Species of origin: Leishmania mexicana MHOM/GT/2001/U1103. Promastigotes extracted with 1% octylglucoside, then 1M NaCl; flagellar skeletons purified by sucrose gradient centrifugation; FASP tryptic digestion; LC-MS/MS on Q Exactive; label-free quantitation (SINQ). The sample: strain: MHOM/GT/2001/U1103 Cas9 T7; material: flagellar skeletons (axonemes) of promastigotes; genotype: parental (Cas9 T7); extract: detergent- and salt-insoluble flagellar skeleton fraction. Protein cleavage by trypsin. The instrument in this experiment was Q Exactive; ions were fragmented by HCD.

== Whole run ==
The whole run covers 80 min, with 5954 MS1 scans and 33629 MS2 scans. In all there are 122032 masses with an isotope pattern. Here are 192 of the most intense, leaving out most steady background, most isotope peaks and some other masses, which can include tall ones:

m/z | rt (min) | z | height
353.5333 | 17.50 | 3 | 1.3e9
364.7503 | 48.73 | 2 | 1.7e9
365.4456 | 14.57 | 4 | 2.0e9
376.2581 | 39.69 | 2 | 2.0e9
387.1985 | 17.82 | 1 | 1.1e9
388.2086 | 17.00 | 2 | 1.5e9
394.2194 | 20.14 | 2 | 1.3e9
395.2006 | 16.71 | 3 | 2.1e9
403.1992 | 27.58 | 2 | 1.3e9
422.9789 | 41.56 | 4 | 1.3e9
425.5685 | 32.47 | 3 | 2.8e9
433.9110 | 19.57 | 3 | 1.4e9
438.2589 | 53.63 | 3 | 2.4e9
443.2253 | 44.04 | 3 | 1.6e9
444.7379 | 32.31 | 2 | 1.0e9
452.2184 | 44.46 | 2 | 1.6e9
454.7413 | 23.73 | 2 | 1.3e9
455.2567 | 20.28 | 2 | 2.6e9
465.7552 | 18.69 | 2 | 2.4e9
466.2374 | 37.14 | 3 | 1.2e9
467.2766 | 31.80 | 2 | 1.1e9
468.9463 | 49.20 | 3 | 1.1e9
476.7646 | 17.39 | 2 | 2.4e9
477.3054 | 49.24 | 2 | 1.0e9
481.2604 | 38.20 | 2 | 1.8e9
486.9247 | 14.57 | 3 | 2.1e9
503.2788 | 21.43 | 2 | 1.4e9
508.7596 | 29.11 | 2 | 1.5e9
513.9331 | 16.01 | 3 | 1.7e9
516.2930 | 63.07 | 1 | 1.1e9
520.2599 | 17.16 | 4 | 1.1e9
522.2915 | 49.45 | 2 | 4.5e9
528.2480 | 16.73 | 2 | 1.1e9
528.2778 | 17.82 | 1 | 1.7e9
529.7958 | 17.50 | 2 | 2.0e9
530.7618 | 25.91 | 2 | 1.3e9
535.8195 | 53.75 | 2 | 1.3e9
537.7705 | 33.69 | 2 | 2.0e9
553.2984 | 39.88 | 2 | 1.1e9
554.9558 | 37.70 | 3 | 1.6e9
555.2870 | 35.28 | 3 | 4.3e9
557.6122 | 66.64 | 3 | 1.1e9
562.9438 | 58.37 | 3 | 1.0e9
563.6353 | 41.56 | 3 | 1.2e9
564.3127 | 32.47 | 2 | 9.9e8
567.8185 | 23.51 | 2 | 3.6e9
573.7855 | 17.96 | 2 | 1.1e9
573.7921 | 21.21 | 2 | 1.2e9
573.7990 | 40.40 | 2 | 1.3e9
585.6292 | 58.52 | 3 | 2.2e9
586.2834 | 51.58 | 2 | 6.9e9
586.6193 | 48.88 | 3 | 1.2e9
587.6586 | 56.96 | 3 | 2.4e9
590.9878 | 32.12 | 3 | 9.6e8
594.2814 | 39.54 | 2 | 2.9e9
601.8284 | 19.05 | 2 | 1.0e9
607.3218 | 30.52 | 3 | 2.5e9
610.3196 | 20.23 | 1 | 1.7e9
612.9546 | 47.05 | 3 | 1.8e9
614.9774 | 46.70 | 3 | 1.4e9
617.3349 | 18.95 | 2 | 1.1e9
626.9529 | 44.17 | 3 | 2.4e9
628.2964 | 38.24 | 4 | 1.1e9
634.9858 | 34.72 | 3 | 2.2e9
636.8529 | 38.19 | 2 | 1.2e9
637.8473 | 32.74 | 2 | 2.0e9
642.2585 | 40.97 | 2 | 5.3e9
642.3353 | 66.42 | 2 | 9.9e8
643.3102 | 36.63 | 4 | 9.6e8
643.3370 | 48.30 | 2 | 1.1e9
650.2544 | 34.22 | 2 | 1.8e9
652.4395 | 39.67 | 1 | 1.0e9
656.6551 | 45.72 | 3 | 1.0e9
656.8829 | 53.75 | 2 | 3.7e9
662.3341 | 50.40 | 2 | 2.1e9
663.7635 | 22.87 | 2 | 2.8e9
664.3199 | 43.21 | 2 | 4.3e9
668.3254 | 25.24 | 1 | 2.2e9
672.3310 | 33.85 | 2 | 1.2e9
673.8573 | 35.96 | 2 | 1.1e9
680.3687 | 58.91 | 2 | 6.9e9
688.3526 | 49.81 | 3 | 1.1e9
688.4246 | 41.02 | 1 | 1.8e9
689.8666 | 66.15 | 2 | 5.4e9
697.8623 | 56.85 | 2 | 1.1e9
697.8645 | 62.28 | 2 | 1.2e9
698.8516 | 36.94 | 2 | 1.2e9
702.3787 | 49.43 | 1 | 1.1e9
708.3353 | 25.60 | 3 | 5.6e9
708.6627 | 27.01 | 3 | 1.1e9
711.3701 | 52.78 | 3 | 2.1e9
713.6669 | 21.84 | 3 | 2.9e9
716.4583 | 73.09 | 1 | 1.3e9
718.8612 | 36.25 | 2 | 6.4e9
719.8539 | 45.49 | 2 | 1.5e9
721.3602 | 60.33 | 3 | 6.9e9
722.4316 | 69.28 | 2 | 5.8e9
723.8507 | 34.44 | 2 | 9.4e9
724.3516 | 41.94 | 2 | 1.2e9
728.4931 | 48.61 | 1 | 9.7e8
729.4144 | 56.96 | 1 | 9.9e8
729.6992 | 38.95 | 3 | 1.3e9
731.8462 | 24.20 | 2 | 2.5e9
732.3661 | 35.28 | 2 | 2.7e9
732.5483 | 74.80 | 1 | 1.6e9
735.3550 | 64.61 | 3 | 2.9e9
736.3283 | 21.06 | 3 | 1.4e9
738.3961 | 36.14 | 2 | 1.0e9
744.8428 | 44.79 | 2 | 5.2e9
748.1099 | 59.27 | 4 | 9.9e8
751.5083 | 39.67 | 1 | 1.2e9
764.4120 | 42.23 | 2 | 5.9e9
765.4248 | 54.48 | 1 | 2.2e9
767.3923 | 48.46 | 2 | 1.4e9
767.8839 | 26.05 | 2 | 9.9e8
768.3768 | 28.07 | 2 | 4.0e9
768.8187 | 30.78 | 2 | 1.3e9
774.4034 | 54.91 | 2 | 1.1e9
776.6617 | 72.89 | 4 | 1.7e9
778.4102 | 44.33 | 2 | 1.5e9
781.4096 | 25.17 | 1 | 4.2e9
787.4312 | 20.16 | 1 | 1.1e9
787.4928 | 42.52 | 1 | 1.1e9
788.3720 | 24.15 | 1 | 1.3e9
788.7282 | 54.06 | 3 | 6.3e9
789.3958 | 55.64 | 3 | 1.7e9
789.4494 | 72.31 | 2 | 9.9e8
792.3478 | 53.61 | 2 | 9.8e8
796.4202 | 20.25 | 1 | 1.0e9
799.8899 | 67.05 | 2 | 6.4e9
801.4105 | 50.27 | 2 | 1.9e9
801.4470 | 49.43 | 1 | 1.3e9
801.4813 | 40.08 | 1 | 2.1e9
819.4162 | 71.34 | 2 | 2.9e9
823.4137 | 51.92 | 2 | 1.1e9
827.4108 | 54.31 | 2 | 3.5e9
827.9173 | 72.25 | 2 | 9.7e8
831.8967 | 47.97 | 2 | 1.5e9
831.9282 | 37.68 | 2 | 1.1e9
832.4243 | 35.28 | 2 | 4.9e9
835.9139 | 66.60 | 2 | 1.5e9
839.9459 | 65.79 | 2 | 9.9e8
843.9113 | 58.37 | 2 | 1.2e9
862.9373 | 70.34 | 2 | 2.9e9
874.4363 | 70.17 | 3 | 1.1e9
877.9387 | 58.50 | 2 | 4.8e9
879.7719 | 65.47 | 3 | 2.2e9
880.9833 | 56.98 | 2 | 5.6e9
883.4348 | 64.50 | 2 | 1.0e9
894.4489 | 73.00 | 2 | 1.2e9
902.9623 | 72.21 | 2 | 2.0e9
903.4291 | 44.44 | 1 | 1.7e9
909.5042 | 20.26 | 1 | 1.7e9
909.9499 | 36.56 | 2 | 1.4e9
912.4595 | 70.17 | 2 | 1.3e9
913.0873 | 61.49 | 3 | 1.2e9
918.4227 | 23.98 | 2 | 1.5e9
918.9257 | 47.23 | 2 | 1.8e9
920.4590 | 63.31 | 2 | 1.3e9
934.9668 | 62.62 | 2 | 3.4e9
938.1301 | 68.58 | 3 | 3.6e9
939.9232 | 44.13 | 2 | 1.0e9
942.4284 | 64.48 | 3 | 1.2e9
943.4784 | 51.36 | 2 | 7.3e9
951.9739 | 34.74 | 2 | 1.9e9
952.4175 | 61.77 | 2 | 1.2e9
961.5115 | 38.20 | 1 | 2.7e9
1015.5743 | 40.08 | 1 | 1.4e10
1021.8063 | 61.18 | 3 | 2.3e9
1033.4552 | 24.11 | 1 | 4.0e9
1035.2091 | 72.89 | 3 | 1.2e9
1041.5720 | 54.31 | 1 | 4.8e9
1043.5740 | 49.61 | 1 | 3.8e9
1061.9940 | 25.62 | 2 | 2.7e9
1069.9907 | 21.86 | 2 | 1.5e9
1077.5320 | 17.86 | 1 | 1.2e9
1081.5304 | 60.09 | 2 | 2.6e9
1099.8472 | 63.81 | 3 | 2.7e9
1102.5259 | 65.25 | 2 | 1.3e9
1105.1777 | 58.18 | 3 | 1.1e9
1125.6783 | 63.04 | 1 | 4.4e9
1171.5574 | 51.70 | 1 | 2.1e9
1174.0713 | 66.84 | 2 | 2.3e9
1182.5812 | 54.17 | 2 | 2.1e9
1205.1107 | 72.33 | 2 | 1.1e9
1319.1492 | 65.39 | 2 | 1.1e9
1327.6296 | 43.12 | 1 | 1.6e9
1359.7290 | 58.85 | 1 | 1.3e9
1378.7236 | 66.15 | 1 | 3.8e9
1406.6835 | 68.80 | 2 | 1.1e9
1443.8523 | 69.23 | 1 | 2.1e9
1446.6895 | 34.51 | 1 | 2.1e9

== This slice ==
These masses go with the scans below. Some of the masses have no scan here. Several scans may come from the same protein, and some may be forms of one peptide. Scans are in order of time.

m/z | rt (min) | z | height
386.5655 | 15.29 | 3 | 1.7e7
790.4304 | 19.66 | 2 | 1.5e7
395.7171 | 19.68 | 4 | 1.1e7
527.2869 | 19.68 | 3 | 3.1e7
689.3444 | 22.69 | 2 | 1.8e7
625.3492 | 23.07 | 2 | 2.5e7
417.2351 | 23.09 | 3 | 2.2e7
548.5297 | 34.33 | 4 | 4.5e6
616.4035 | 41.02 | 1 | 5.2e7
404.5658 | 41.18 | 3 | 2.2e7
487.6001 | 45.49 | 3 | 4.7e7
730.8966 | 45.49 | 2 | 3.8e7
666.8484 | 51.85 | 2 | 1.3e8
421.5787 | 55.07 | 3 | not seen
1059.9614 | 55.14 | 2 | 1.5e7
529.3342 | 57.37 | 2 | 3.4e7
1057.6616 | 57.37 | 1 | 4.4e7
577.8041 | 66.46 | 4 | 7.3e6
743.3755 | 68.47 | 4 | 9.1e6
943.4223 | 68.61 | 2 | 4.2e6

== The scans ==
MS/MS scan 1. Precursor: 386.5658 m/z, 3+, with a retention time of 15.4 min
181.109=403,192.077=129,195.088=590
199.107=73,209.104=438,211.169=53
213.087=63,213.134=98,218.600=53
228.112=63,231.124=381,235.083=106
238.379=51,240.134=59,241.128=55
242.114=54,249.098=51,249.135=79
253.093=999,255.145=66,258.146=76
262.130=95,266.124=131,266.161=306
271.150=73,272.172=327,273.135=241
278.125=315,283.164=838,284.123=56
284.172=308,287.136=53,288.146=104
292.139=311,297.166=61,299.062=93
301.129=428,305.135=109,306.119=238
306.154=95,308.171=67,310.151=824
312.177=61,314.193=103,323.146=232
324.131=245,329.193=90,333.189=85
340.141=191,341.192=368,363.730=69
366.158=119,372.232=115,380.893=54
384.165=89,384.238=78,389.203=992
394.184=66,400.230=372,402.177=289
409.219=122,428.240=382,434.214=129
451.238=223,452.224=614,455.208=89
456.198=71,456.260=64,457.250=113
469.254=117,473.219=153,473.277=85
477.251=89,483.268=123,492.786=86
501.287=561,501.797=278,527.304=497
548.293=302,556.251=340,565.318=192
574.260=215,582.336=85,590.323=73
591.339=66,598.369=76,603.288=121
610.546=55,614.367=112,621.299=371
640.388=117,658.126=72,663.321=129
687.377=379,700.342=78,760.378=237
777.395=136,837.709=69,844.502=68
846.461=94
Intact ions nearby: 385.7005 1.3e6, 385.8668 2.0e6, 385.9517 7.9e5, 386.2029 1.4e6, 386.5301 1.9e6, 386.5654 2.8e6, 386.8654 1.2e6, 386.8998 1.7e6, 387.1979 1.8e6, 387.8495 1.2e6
Rank 1: RTAATLVNRR
How sure: tentative, 45%
Protein: Plasma membrane ATPase (LMXM_18_1520, E9ART6), if the peptide is right
Fragment ions:
241.128: b2-NH3
314.193: y2-NH3
329.193: b3
372.232: a4
380.893: precursor-NH3+++
400.230: b4
428.240: y3-NH3
483.268: b5-H2O
492.786: y9-NH3++
501.287: b5
527.304: y4-NH3
614.367: b6
640.388: y5-NH3

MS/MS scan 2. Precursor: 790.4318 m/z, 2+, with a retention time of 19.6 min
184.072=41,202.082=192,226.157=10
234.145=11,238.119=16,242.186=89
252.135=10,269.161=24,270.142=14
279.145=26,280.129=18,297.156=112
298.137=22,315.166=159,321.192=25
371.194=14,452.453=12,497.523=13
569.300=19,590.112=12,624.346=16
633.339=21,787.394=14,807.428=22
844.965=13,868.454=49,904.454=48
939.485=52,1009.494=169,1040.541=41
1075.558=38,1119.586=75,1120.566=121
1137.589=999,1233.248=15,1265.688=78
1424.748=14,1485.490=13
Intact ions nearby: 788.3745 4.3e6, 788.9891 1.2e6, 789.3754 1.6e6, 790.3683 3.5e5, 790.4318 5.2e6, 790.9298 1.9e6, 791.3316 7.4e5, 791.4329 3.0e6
Rank 1: NSLKPTATVYRDSK
How sure: fairly confident, 90%
Protein: Plasma membrane ATPase (LMXM_18_1520, E9ART6)
Fragment ions:
184.072: b2-H2O
202.082: b2
226.157: int KP
234.145: y2
242.186: int LK
297.156: b3-H2O
298.137: b3-NH3
315.166: b3
371.194: int PTAT
569.300: y10++
633.339: y11++
868.454: y7
939.485: y8
1040.541: y9
1119.586: y10-H2O
1120.566: y10-NH3
1137.589: y10
1265.688: y11

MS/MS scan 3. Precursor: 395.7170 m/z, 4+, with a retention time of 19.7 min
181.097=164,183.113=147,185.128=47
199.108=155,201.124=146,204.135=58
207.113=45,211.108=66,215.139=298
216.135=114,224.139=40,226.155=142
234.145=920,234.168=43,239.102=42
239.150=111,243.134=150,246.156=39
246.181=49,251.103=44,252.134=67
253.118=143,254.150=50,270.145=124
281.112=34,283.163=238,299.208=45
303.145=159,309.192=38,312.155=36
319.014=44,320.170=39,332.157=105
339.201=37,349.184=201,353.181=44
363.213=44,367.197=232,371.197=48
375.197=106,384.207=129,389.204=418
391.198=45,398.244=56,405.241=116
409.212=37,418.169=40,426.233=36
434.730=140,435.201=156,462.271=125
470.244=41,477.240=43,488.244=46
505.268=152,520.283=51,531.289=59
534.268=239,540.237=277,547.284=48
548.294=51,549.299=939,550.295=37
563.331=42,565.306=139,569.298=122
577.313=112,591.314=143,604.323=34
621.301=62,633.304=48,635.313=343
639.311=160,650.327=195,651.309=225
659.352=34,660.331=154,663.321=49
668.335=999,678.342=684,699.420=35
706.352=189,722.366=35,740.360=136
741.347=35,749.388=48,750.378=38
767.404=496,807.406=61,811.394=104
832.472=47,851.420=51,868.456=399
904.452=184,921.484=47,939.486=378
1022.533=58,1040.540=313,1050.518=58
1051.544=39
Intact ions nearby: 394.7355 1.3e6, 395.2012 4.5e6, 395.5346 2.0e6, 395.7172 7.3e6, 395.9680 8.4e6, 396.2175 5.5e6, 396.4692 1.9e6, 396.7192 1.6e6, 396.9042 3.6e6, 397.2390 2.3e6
Same neutral mass as scan 2, in a different charge state and at about the same time. The peaks in common include that scan's y2, y7, y8, y9 and y10++.
Rank 1: NSLKPTATVYRDSK
How sure: confident, 99%
Protein: Plasma membrane ATPase (LMXM_18_1520, E9ART6)
Fragment ions:
216.135: y2-H2O
234.145: y2
252.134: int PTA-H2O
270.145: int PTA
375.197: y6-H2O++
384.207: y6++
426.233: b4-NH3
434.730: y7++
435.201: int YRD
470.244: y8++
488.244: y4-NH3
505.268: y4
534.268: int VYRD
569.298: y10++
650.327: y5-H2O
651.309: y5-NH3
668.335: y5
749.388: y6-H2O
750.378: y6-NH3
767.404: y6
851.420: y7-NH3
868.456: y7
921.484: y8-H2O
939.486: y8
1022.533: y9-H2O
1040.540: y9

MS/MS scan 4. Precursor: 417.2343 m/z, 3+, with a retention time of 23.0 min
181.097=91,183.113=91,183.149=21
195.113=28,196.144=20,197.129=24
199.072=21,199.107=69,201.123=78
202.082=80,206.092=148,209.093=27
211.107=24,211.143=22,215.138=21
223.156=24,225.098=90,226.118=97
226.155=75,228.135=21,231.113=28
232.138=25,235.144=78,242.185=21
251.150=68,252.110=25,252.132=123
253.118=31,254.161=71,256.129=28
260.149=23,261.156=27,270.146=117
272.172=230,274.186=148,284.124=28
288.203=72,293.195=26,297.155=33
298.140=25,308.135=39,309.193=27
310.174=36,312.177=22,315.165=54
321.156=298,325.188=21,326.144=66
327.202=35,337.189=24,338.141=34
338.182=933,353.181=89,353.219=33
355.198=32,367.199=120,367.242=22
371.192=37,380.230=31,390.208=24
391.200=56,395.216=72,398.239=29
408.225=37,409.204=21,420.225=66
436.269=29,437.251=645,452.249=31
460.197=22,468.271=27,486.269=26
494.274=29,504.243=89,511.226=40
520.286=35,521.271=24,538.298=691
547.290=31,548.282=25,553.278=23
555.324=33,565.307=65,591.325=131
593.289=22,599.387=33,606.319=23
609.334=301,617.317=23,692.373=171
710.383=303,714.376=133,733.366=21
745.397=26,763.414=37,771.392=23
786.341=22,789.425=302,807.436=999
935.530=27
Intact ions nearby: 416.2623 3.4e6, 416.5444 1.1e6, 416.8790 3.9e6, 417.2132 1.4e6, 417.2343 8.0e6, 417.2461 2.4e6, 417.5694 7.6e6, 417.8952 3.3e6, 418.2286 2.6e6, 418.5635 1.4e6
Relative to scan 3, this peptide measures about 330.16 Da lighter. Moved by the same mass: scan 3's y5 to 338.182 (y2 here), y6 to 437.251 (y3 here), y7 to 538.298 (y4 here), y8 to 609.334 (y5 here), y9 to 710.383 (y6 here).
Rank 1: NSLKPTATVYR
How sure: confident, 99%
Protein: Plasma membrane ATPase (LMXM_18_1520, E9ART6)
Fragment ions:
181.097: int PT-H2O
183.113: int SL-H2O
199.107: int PT
201.123: int SL
202.082: b2
226.155: int KP
242.185: int LK
252.132: int PTA-H2O
270.146: int PTA
297.155: b3-H2O
298.140: b3-NH3
309.193: int KPT-H2O
312.177: b6-H2O++
315.165: b3
321.156: y2-NH3
327.202: int KPT
338.182: y2
371.192: int PTAT
395.216: y7-H2O++
398.239: int KPTA
420.225: y3-NH3
437.251: y3
468.271: y8++
520.286: y4-H2O
521.271: y4-NH3
538.298: y4
591.325: y5-H2O
609.334: y5
692.373: y6-H2O
710.383: y6
789.425: y7-H2O
807.436: y7
935.530: y8

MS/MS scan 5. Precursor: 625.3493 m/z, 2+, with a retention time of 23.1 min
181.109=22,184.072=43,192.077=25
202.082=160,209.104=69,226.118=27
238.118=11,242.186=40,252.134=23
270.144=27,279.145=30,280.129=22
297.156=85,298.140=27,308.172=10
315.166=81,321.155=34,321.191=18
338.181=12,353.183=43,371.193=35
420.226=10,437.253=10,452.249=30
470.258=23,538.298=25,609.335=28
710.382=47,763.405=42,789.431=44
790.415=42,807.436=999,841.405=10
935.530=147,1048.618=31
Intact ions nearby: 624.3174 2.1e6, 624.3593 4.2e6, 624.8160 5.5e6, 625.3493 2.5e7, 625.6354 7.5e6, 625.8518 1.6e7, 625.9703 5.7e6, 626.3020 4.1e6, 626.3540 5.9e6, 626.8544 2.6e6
Same neutral mass as scan 4, at another charge and at about the same time. The peaks in common include scan 4's b3, y2, y3, y4, y5, y6, y7 and y8.
Rank 1: NSLKPTATVYR
How sure: confident, 99%
Protein: Plasma membrane ATPase (LMXM_18_1520, E9ART6)
Fragment ions:
184.072: b2-H2O
202.082: b2
242.186: int LK
252.134: int PTA-H2O
270.144: int PTA
297.156: b3-H2O
298.140: b3-NH3
315.166: b3
321.155: y2-NH3
338.181: y2
371.193: int PTAT
420.226: y3-NH3
437.253: y3
470.258: int PTATV
538.298: y4
609.335: y5
710.382: y6
789.431: y7-H2O
790.415: y7-NH3
807.436: y7
935.530: y8
1048.618: y9

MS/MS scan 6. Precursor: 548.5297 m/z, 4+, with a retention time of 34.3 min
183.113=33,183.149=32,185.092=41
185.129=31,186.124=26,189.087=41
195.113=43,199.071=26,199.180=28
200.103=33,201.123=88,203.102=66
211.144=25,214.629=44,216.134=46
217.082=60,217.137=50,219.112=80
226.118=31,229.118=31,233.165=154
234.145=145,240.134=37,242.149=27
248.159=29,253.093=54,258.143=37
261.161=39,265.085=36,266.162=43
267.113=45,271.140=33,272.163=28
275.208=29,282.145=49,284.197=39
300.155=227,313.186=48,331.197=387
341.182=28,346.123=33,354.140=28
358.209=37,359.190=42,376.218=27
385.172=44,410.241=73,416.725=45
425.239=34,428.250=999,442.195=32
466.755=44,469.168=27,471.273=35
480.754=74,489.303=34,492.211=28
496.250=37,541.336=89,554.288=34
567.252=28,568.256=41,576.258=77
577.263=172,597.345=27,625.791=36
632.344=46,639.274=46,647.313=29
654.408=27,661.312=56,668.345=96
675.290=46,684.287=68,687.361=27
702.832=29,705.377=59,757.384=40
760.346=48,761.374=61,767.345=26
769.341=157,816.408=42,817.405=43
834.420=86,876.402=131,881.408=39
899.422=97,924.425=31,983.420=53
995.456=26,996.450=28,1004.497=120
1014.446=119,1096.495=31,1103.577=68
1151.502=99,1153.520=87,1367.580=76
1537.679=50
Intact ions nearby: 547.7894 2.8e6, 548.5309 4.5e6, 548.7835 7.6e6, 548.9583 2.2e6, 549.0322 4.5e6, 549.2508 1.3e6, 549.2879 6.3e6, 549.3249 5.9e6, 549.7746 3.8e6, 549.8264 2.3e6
Rank 1: AVSEHDERATGPATDLLPPSK
How sure: confident, 99%
Protein: Plasma membrane ATPase (LMXM_18_1520, E9ART6)
Fragment ions:
183.149: int LP-CO
185.092: int PS
189.087: int SE-CO
195.113: int PP
199.071: int SE-H2O
201.123: int DL-CO
211.144: int LP
214.629: y4++
216.134: y2-H2O
217.082: int SE
226.118: int GPA
229.118: int DL
234.145: y2
240.134: b3-H2O
253.093: int HD
258.143: b3
282.145: int PPS
313.186: y3-H2O
331.197: y3
354.140: int SEH
376.218: y7-H2O++
385.172: b11+++
410.241: y4-H2O
428.250: y4
469.168: int SEHD
471.273: y9++
541.336: y5
568.256: b11-H2O++
577.263: b11++
625.791: b12++
639.274: b6
654.408: y6
661.312: b13++
702.832: b14-H2O++
760.346: b15-H2O++
769.341: b15++
834.420: y16++
924.425: b8
995.456: b9
1096.495: b10
1153.520: b11
1537.679: b15

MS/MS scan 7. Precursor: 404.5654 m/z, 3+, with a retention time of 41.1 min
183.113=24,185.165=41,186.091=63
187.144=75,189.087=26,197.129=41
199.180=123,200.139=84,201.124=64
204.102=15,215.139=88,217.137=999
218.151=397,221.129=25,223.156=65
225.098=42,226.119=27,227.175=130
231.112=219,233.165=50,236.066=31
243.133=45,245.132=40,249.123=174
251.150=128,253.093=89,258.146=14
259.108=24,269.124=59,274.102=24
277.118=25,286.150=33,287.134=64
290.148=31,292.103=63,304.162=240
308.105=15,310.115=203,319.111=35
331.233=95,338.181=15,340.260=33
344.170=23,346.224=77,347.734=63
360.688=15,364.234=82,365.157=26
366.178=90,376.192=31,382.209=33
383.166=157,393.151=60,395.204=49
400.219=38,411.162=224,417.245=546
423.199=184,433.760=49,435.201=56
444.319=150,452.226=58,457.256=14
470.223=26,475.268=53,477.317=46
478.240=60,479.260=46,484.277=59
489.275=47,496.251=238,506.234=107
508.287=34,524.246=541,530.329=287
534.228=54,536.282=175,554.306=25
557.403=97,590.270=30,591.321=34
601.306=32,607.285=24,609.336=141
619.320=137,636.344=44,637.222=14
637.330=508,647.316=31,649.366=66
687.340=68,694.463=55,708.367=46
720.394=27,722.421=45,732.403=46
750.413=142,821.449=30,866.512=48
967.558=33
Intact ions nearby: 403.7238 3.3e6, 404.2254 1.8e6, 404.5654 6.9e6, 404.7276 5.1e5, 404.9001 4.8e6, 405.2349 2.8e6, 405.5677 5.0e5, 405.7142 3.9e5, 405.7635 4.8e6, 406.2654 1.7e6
Rank 1: MITGDHLLIAK
How sure: confident, 99%
Protein: Plasma membrane ATPase (LMXM_18_1520, E9ART6)
Fragment ions:
200.139: y2-H2O
201.124: y2-NH3
217.137: a2
218.151: y2
245.132: b2
274.102: int TGD
310.115: int GDH
331.233: y3
340.260: int LLI
347.734: y6++
364.234: int HLL
366.178: int DHL
411.162: int TGDH
423.199: int GDHL
433.760: y8++
444.319: y4
477.317: int HLLI
479.260: int DHLL
484.277: y9++
557.403: y5
694.463: y6
866.512: y8
967.558: y9

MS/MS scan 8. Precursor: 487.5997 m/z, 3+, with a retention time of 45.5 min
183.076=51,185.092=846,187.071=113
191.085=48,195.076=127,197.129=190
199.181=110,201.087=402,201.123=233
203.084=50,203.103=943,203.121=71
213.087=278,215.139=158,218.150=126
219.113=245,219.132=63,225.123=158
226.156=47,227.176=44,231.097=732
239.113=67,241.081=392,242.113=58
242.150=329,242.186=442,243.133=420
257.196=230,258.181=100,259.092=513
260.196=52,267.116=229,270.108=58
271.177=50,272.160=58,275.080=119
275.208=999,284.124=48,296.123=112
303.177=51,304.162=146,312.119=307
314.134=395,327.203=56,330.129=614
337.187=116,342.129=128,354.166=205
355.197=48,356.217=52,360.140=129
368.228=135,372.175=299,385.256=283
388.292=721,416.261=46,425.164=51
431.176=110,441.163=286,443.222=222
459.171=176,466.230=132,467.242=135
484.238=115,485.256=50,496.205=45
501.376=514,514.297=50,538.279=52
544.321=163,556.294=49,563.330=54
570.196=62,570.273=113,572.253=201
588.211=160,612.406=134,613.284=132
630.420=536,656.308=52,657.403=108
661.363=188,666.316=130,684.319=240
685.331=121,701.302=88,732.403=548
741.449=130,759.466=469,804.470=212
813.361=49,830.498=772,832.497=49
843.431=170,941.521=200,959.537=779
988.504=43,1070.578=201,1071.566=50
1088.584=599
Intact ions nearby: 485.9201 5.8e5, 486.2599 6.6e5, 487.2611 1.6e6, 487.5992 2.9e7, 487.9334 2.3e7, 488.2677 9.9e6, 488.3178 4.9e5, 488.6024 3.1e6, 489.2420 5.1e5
Rank 1: GLTTEEAEELLKK
How sure: confident, 99%
Protein: Plasma membrane ATPase (LMXM_18_1520, E9ART6)
Fragment ions:
257.196: y2-H2O
258.181: y2-NH3
272.160: b3
275.208: y2
312.119: int EEA-H2O
330.129: int EEA
342.129: int TEE-H2O
354.166: int EEL-H2O
355.197: b4-H2O
356.217: int ELL
360.140: int TEE
372.175: int EEL
388.292: y3
431.176: int TEEA
459.171: int EEAE
484.238: b5-H2O
501.376: y4
612.406: y5-H2O
613.284: b6-H2O
630.420: y5
684.319: b7-H2O
741.449: y6-H2O
759.466: y6
813.361: b8-H2O
830.498: y7
959.537: y8
1070.578: y9-H2O
1071.566: y9-NH3
1088.584: y9

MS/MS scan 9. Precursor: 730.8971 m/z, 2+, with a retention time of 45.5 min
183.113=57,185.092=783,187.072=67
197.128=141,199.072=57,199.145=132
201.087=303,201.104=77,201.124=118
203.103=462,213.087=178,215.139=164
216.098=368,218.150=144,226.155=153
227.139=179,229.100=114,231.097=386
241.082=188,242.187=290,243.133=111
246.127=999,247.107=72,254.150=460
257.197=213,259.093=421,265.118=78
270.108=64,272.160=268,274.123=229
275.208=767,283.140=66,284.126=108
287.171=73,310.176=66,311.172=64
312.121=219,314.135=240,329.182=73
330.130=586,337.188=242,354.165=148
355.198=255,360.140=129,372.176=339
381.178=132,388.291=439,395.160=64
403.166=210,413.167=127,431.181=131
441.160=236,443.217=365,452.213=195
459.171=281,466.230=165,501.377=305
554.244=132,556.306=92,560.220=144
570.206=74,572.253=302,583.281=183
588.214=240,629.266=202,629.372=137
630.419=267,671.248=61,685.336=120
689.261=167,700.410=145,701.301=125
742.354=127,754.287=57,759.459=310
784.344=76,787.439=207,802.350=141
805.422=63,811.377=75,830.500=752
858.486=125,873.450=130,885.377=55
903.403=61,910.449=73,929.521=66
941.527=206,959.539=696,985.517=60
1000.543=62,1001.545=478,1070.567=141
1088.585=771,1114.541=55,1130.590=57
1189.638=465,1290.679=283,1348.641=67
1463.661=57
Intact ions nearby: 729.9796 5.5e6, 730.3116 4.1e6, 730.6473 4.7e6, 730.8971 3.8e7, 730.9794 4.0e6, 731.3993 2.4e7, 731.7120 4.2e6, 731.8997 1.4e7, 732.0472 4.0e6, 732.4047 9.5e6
The same neutral mass as scan 8, at another charge and at about the same time. The peaks in common include that scan's y2, y3, y4, y5, y6, y7, y8 and y9.
Rank 1: GLTTEEAEELLKK
How sure: confident, 99%
Protein: Plasma membrane ATPase (LMXM_18_1520, E9ART6)
Fragment ions:
254.150: b3-H2O
257.197: y2-H2O
272.160: b3
275.208: y2
312.121: int EEA-H2O
330.130: int EEA
354.165: int EEL-H2O
355.198: b4-H2O
360.140: int TEE
372.176: int EEL
388.291: y3
431.181: int TEEA
443.217: int AEEL
459.171: int EEAE
501.377: y4
630.419: y5
759.459: y6
830.500: y7
941.527: y8-H2O
959.539: y8
1070.567: y9-H2O
1088.585: y9
1189.638: y10
1290.679: y11

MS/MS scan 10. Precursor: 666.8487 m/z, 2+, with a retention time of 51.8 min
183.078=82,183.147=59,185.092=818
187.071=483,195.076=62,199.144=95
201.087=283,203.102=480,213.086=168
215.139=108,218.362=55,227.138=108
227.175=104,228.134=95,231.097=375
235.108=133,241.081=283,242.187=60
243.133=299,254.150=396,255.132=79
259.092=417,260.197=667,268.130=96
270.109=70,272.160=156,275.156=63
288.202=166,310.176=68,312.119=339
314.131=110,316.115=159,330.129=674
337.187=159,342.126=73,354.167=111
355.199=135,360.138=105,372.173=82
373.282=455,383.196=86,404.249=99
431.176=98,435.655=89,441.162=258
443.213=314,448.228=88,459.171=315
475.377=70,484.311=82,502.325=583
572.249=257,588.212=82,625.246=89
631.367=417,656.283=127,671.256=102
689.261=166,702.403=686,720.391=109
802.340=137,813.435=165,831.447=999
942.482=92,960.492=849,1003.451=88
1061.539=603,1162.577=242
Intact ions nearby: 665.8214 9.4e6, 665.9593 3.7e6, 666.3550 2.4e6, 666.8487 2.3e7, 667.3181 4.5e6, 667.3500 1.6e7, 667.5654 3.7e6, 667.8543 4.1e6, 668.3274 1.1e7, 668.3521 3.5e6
Compared with scan 8, this peptide measures about 128.09 Da lighter. The peaks in common include that scan's b3. Moved by the same mass: that scan's y3 to 260.197 (y2 here), y4 to 373.282 (y3 here), y5 to 502.325 (y4 here), y6 to 631.367 (y5 here), y7 to 702.403 (y6 here).
Rank 1: GLTTEEAEELLK
How sure: confident, 99%
Protein: Plasma membrane ATPase (LMXM_18_1520, E9ART6)
Fragment ions:
183.078: int EA-H2O
185.092: int TT-H2O
201.087: int EA
203.102: int TT
213.086: int TE-H2O
215.139: int LT
227.175: int LL
231.097: int TE
241.081: int EE-H2O
242.187: y2-H2O
243.133: int EL
254.150: b3-H2O
259.092: int EE
260.197: y2
272.160: b3
312.119: int EEA-H2O
330.129: int EEA
355.199: b4-H2O
360.138: int TEE
373.282: y3
431.176: int TEEA
443.213: int AEEL
459.171: int EEAE
484.311: y4-H2O
502.325: y4
631.367: y5
702.403: y6
813.435: y7-H2O
831.447: y7
942.482: y8-H2O
960.492: y8
1061.539: y9
1162.577: y10

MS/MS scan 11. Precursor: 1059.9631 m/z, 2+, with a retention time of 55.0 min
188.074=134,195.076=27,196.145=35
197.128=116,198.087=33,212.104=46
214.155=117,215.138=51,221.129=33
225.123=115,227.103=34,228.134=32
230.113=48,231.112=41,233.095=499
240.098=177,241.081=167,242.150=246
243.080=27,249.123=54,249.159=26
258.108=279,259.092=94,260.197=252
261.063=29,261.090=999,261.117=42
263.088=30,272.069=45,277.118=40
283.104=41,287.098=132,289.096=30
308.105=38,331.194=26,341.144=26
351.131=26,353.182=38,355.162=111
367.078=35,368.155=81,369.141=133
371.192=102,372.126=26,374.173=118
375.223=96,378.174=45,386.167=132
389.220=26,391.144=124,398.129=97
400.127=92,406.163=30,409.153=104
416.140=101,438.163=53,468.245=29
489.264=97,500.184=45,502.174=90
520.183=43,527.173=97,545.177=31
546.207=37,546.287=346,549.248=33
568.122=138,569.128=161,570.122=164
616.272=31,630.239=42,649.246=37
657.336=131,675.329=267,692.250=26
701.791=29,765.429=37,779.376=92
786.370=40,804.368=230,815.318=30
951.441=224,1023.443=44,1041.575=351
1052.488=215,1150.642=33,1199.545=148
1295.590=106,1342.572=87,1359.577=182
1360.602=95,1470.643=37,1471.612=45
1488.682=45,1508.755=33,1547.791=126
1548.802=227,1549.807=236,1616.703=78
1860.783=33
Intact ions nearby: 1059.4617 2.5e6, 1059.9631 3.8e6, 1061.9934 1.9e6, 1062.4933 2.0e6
Rank 1: MEIQEQC[Carbamidomethyl]FTFEEGNDLK via the M+1 peak
How sure: confident, 98%
Protein: Plasma membrane ATPase (LMXM_18_1520, E9ART6)
Fragment ions:
233.095: a2
243.080: b2-H2O
260.197: y2
261.090: b2
287.098: int GND
353.182: int EIQ-H2O
368.155: int QEQ-H2O
371.192: int EIQ
374.173: b3
375.223: y3
386.167: int QEQ
391.144: int C[Carbamidomethyl]FT-H2O
406.163: int FEE
409.153: int C[Carbamidomethyl]FT
416.140: int EGND
489.264: y4
546.287: y5
675.329: y6
804.368: y7
951.441: y8
1052.488: y9
1199.545: y10
1359.577: y11

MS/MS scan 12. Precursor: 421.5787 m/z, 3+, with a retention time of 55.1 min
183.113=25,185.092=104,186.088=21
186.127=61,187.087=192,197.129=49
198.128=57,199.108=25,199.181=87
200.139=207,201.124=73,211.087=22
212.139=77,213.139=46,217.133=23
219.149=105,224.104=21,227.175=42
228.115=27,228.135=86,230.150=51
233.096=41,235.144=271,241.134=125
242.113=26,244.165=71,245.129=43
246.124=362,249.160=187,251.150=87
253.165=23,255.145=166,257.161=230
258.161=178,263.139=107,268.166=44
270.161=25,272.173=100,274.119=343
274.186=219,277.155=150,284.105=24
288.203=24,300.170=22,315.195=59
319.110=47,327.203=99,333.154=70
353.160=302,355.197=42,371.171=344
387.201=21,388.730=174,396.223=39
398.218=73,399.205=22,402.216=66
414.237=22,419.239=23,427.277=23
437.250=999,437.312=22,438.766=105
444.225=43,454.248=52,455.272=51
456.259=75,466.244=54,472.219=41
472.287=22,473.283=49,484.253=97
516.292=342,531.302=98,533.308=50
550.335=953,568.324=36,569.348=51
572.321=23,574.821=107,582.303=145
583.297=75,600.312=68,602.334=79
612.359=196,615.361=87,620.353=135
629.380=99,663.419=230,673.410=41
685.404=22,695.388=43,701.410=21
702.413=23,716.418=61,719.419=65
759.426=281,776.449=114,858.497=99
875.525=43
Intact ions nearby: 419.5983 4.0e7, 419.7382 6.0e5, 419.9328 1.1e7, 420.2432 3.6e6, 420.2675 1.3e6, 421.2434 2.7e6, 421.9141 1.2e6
Rank 1: KTPSWLIYVR
How sure: confident, 99%
Protein: Plasma membrane ATPase (LMXM_18_1520, E9ART6)
Fragment ions:
199.108: b4-NH3++
212.139: b2-H2O
230.150: b2
257.161: y2-NH3
274.186: y2
327.203: b3
353.160: int PSW-H2O
371.171: int PSW
387.201: int SWL
396.223: b4-H2O
414.237: b4
419.239: y3-H2O
437.250: y3
472.219: int TPSW
484.253: int PSWL
533.308: y4-NH3
550.335: y4
572.321: a5
582.303: b5-H2O
600.312: b5
663.419: y5
695.388: b6-H2O

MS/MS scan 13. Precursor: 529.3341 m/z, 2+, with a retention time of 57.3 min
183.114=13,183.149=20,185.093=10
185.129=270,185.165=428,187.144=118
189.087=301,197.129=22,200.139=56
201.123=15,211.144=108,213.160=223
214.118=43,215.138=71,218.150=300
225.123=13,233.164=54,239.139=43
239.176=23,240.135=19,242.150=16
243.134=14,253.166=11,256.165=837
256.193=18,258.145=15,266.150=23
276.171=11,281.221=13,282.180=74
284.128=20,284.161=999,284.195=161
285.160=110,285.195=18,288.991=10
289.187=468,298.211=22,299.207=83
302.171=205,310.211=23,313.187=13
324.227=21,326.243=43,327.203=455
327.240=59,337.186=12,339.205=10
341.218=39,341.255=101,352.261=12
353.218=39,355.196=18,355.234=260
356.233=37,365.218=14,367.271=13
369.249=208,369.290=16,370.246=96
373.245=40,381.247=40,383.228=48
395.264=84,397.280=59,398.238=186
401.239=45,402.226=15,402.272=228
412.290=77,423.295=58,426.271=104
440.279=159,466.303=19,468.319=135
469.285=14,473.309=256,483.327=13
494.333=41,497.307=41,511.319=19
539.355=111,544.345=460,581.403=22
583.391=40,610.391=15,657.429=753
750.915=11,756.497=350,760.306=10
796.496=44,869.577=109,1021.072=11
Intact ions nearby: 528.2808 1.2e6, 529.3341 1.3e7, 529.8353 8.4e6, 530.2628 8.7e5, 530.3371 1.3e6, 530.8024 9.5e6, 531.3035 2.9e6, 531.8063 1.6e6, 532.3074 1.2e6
Rank 1: STLVLAALAAK
How sure: confident, 99%
Protein: Plasma membrane ATPase (LMXM_18_1520, E9ART6)
Fragment ions:
185.129: int LA
185.165: int LV-CO
187.144: int TL-CO
189.087: b2
197.129: int TL-H2O
200.139: y2-H2O
201.123: y2-NH3
213.160: int LV
215.138: int TL
218.150: y2
256.165: int LAA
284.161: b3-H2O
284.195: int VLA
289.187: y3
302.171: b3
326.243: int LVL
327.203: int AALA
355.234: int VLAA
369.249: int LAAL
373.245: a4
383.228: b4-H2O
397.280: int LVLA
401.239: b4
402.272: y4
473.309: y5
544.345: y6
657.429: y7
756.497: y8
869.577: y9

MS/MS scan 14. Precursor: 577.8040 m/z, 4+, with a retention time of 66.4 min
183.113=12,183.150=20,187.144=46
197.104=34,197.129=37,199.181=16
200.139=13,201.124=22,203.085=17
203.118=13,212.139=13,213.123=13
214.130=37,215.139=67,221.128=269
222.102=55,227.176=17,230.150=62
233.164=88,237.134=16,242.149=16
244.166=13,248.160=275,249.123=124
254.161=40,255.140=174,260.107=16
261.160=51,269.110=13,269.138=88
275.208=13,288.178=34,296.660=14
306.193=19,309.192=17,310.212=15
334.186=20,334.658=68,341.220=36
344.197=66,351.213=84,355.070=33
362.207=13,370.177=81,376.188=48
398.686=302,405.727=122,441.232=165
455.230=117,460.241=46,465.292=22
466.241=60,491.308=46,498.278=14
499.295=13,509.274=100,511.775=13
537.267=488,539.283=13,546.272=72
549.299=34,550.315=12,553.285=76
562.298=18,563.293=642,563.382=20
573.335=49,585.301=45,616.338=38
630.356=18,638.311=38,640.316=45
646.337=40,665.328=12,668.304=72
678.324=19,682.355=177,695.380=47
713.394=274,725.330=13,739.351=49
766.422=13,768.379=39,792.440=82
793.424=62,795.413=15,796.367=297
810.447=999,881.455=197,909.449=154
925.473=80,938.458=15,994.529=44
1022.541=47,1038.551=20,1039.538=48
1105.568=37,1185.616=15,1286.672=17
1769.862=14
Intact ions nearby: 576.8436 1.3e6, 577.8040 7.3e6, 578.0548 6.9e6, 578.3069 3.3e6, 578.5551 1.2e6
Rank 1: GRWHMAGILTFLDPPRPDTK
How sure: confident, 99%
Protein: Plasma membrane ATPase (LMXM_18_1520, E9ART6)
Fragment ions:
187.144: int LT-CO
197.104: b2-NH3
197.129: int LT-H2O
199.181: int IL-CO
203.085: int MA
214.130: b2
215.139: int LT
221.128: int TF-CO
227.176: int IL
230.150: y2-H2O
233.164: int FL-CO
242.149: int AGI
248.160: y2
249.123: int TF
254.161: int PR
260.107: int MAG
261.160: int FL
269.138: b4++
334.658: b5++
344.197: int LTF-H2O
351.213: int PPR
362.207: int LTF
370.177: b6++
376.188: int FLD
398.686: b7++
405.727: y7++
455.230: b8++
460.241: y4
466.241: int DPPR
509.274: a4
511.775: b9++
537.267: b4
553.285: b10-H2O++
562.298: b10++
563.293: int PPRPD
616.338: y5
640.316: a5
668.304: b5
695.380: y6-H2O
713.394: y6
739.351: b6
792.440: y7-H2O
793.424: y7-NH3
796.367: b7
810.447: y7
881.455: a8
909.449: b8
925.473: y8
1022.541: b9
1038.551: y9
1039.538: y18-NH3++
1105.568: b10-H2O
1185.616: y10
1286.672: y11

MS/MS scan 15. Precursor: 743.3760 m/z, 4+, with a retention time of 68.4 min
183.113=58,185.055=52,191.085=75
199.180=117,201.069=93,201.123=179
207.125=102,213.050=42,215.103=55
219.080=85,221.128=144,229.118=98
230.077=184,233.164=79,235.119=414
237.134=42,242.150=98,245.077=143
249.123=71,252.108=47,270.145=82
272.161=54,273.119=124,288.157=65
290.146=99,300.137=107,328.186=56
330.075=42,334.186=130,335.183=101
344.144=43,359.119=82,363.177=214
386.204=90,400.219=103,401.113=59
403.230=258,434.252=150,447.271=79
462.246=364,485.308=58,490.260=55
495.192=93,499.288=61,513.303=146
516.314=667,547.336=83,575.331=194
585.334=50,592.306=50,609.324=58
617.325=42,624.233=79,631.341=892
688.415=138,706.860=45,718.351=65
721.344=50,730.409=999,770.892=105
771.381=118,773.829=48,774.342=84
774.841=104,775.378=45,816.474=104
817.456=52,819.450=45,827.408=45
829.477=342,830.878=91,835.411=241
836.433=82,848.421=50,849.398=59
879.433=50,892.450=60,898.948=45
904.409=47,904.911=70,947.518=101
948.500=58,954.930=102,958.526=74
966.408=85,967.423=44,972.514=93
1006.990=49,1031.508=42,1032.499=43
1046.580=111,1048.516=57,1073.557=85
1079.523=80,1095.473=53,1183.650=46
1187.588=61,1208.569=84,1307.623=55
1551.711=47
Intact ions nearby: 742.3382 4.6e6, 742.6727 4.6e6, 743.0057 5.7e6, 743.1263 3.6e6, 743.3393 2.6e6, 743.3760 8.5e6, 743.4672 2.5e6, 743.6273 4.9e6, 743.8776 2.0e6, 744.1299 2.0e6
Rank 1: GAPHVILQMVHNQDEINDEVVDIIDR via the M+1 peak
How sure: fairly confident, 95%
Protein: Plasma membrane ATPase (LMXM_18_1520, E9ART6)
Fragment ions:
201.123: int EV-CO
207.125: int PH-CO
215.103: int VD
229.118: int EV
230.077: int ND
235.119: int PH
237.134: int HV
242.150: int LQ
245.077: int DE
252.108: int HN
273.119: y2-NH3
290.146: y2
328.186: int EVV
334.186: int PHV
335.183: a4
344.144: int DEV
359.119: int NDE
363.177: b4
386.204: y3-NH3
403.230: y3
434.252: a5
447.271: int PHVI
462.246: b5
495.192: int HNQD
499.288: y4-NH3
516.314: y4
547.336: a6
575.331: b6
631.341: y5
688.415: b7
730.409: y6
770.892: b14++
816.474: b8
829.477: y7
835.411: b15++
947.518: b9
958.526: y8
1046.580: b10
1073.557: y9
1183.650: b11
1187.588: y10

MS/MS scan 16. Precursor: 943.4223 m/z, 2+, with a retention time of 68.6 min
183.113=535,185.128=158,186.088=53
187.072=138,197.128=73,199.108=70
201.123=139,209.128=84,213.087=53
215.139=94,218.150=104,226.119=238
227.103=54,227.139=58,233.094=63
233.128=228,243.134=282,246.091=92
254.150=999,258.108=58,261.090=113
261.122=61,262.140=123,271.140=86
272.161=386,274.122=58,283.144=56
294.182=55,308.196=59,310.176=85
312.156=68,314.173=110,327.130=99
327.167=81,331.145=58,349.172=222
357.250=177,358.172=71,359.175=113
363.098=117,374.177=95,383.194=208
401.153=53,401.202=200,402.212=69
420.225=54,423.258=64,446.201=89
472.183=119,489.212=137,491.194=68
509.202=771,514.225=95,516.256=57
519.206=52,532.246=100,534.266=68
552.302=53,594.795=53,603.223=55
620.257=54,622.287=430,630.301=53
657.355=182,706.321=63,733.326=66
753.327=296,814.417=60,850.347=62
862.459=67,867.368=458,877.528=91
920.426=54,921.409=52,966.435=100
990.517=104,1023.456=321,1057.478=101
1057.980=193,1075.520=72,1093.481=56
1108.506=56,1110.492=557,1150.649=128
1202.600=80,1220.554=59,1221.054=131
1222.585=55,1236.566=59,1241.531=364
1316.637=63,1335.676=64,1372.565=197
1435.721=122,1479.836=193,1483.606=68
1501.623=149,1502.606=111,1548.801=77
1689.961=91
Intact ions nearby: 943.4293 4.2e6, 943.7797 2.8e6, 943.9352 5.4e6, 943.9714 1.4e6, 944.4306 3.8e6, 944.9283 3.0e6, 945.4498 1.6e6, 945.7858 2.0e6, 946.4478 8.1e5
Rank 1: LSAIEMMSGVNMLC[Carbamidomethyl]SDK
How sure: fairly confident, 90%
Protein: Plasma membrane ATPase (LMXM_18_1520, E9ART6)
Fragment ions:
183.113: b2-H2O
185.128: int AI
201.123: b2
215.139: int IE-CO
233.094: int EM-CO
243.134: int IE
246.091: int NM
254.150: b3-H2O
261.090: int EM
262.140: y2
271.140: int GVN
272.161: b3
274.122: int LC[Carbamidomethyl]
314.173: int AIE
349.172: y3
358.172: int SGVN
359.175: int NML
363.098: int C[Carbamidomethyl]SD
374.177: int IEM
401.202: int SAIE
491.194: y4-H2O
509.202: y4
519.206: int NMLC[Carbamidomethyl]
622.287: y5
753.327: y6
850.347: y7-NH3
867.368: y7
920.426: b9
966.435: y8
1023.456: y9
1110.492: y10
1241.531: y11
1372.565: y12
1483.606: y13-H2O
1501.623: y13

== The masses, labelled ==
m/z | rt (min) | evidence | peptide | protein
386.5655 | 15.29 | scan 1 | RTAATLVNRR (only a guess) | Plasma membrane ATPase (E9ART6), if the peptide is right
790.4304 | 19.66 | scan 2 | NSLKPTATVYRDSK | Plasma membrane ATPase (E9ART6)
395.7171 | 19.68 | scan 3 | NSLKPTATVYRDSK | Plasma membrane ATPase (E9ART6)
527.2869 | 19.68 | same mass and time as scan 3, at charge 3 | NSLKPTATVYRDSK | Plasma membrane ATPase (E9ART6)
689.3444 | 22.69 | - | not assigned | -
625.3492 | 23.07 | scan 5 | NSLKPTATVYR | Plasma membrane ATPase (E9ART6)
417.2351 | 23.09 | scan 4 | NSLKPTATVYR | Plasma membrane ATPase (E9ART6)
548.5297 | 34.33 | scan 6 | AVSEHDERATGPATDLLPPSK | Plasma membrane ATPase (E9ART6)
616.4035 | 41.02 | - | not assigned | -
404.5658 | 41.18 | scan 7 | MITGDHLLIAK | Plasma membrane ATPase (E9ART6)
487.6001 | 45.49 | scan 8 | GLTTEEAEELLKK | Plasma membrane ATPase (E9ART6)
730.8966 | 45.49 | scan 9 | GLTTEEAEELLKK | Plasma membrane ATPase (E9ART6)
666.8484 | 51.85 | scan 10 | GLTTEEAEELLK | Plasma membrane ATPase (E9ART6)
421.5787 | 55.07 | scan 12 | KTPSWLIYVR | Plasma membrane ATPase (E9ART6)
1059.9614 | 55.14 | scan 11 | MEIQEQC[Carbamidomethyl]FTFEEGNDLK via the M+1 peak | Plasma membrane ATPase (E9ART6)
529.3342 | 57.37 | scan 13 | STLVLAALAAK | Plasma membrane ATPase (E9ART6)
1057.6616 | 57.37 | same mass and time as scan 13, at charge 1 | STLVLAALAAK | Plasma membrane ATPase (E9ART6)
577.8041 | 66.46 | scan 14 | GRWHMAGILTFLDPPRPDTK | Plasma membrane ATPase (E9ART6)
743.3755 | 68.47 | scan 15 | GAPHVILQMVHNQDEINDEVVDIIDR via the M+1 peak | Plasma membrane ATPase (E9ART6)
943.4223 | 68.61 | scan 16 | LSAIEMMSGVNMLC[Carbamidomethyl]SDK | Plasma membrane ATPase (E9ART6)

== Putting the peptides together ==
- Scans 2, 3, 4, 5, 6, 7, 8, 9, 10, 11, 12, 13, 14, 15 and 16: 12 peptides of Plasma membrane ATPase (LMXM_18_1520, E9ART6). These scans cover residues 40-73, 83-92, 148-161, 336-352, 361-388, 446-471, 489-508 and 523-533 of its 974 residues. Scan 1 may belong here too.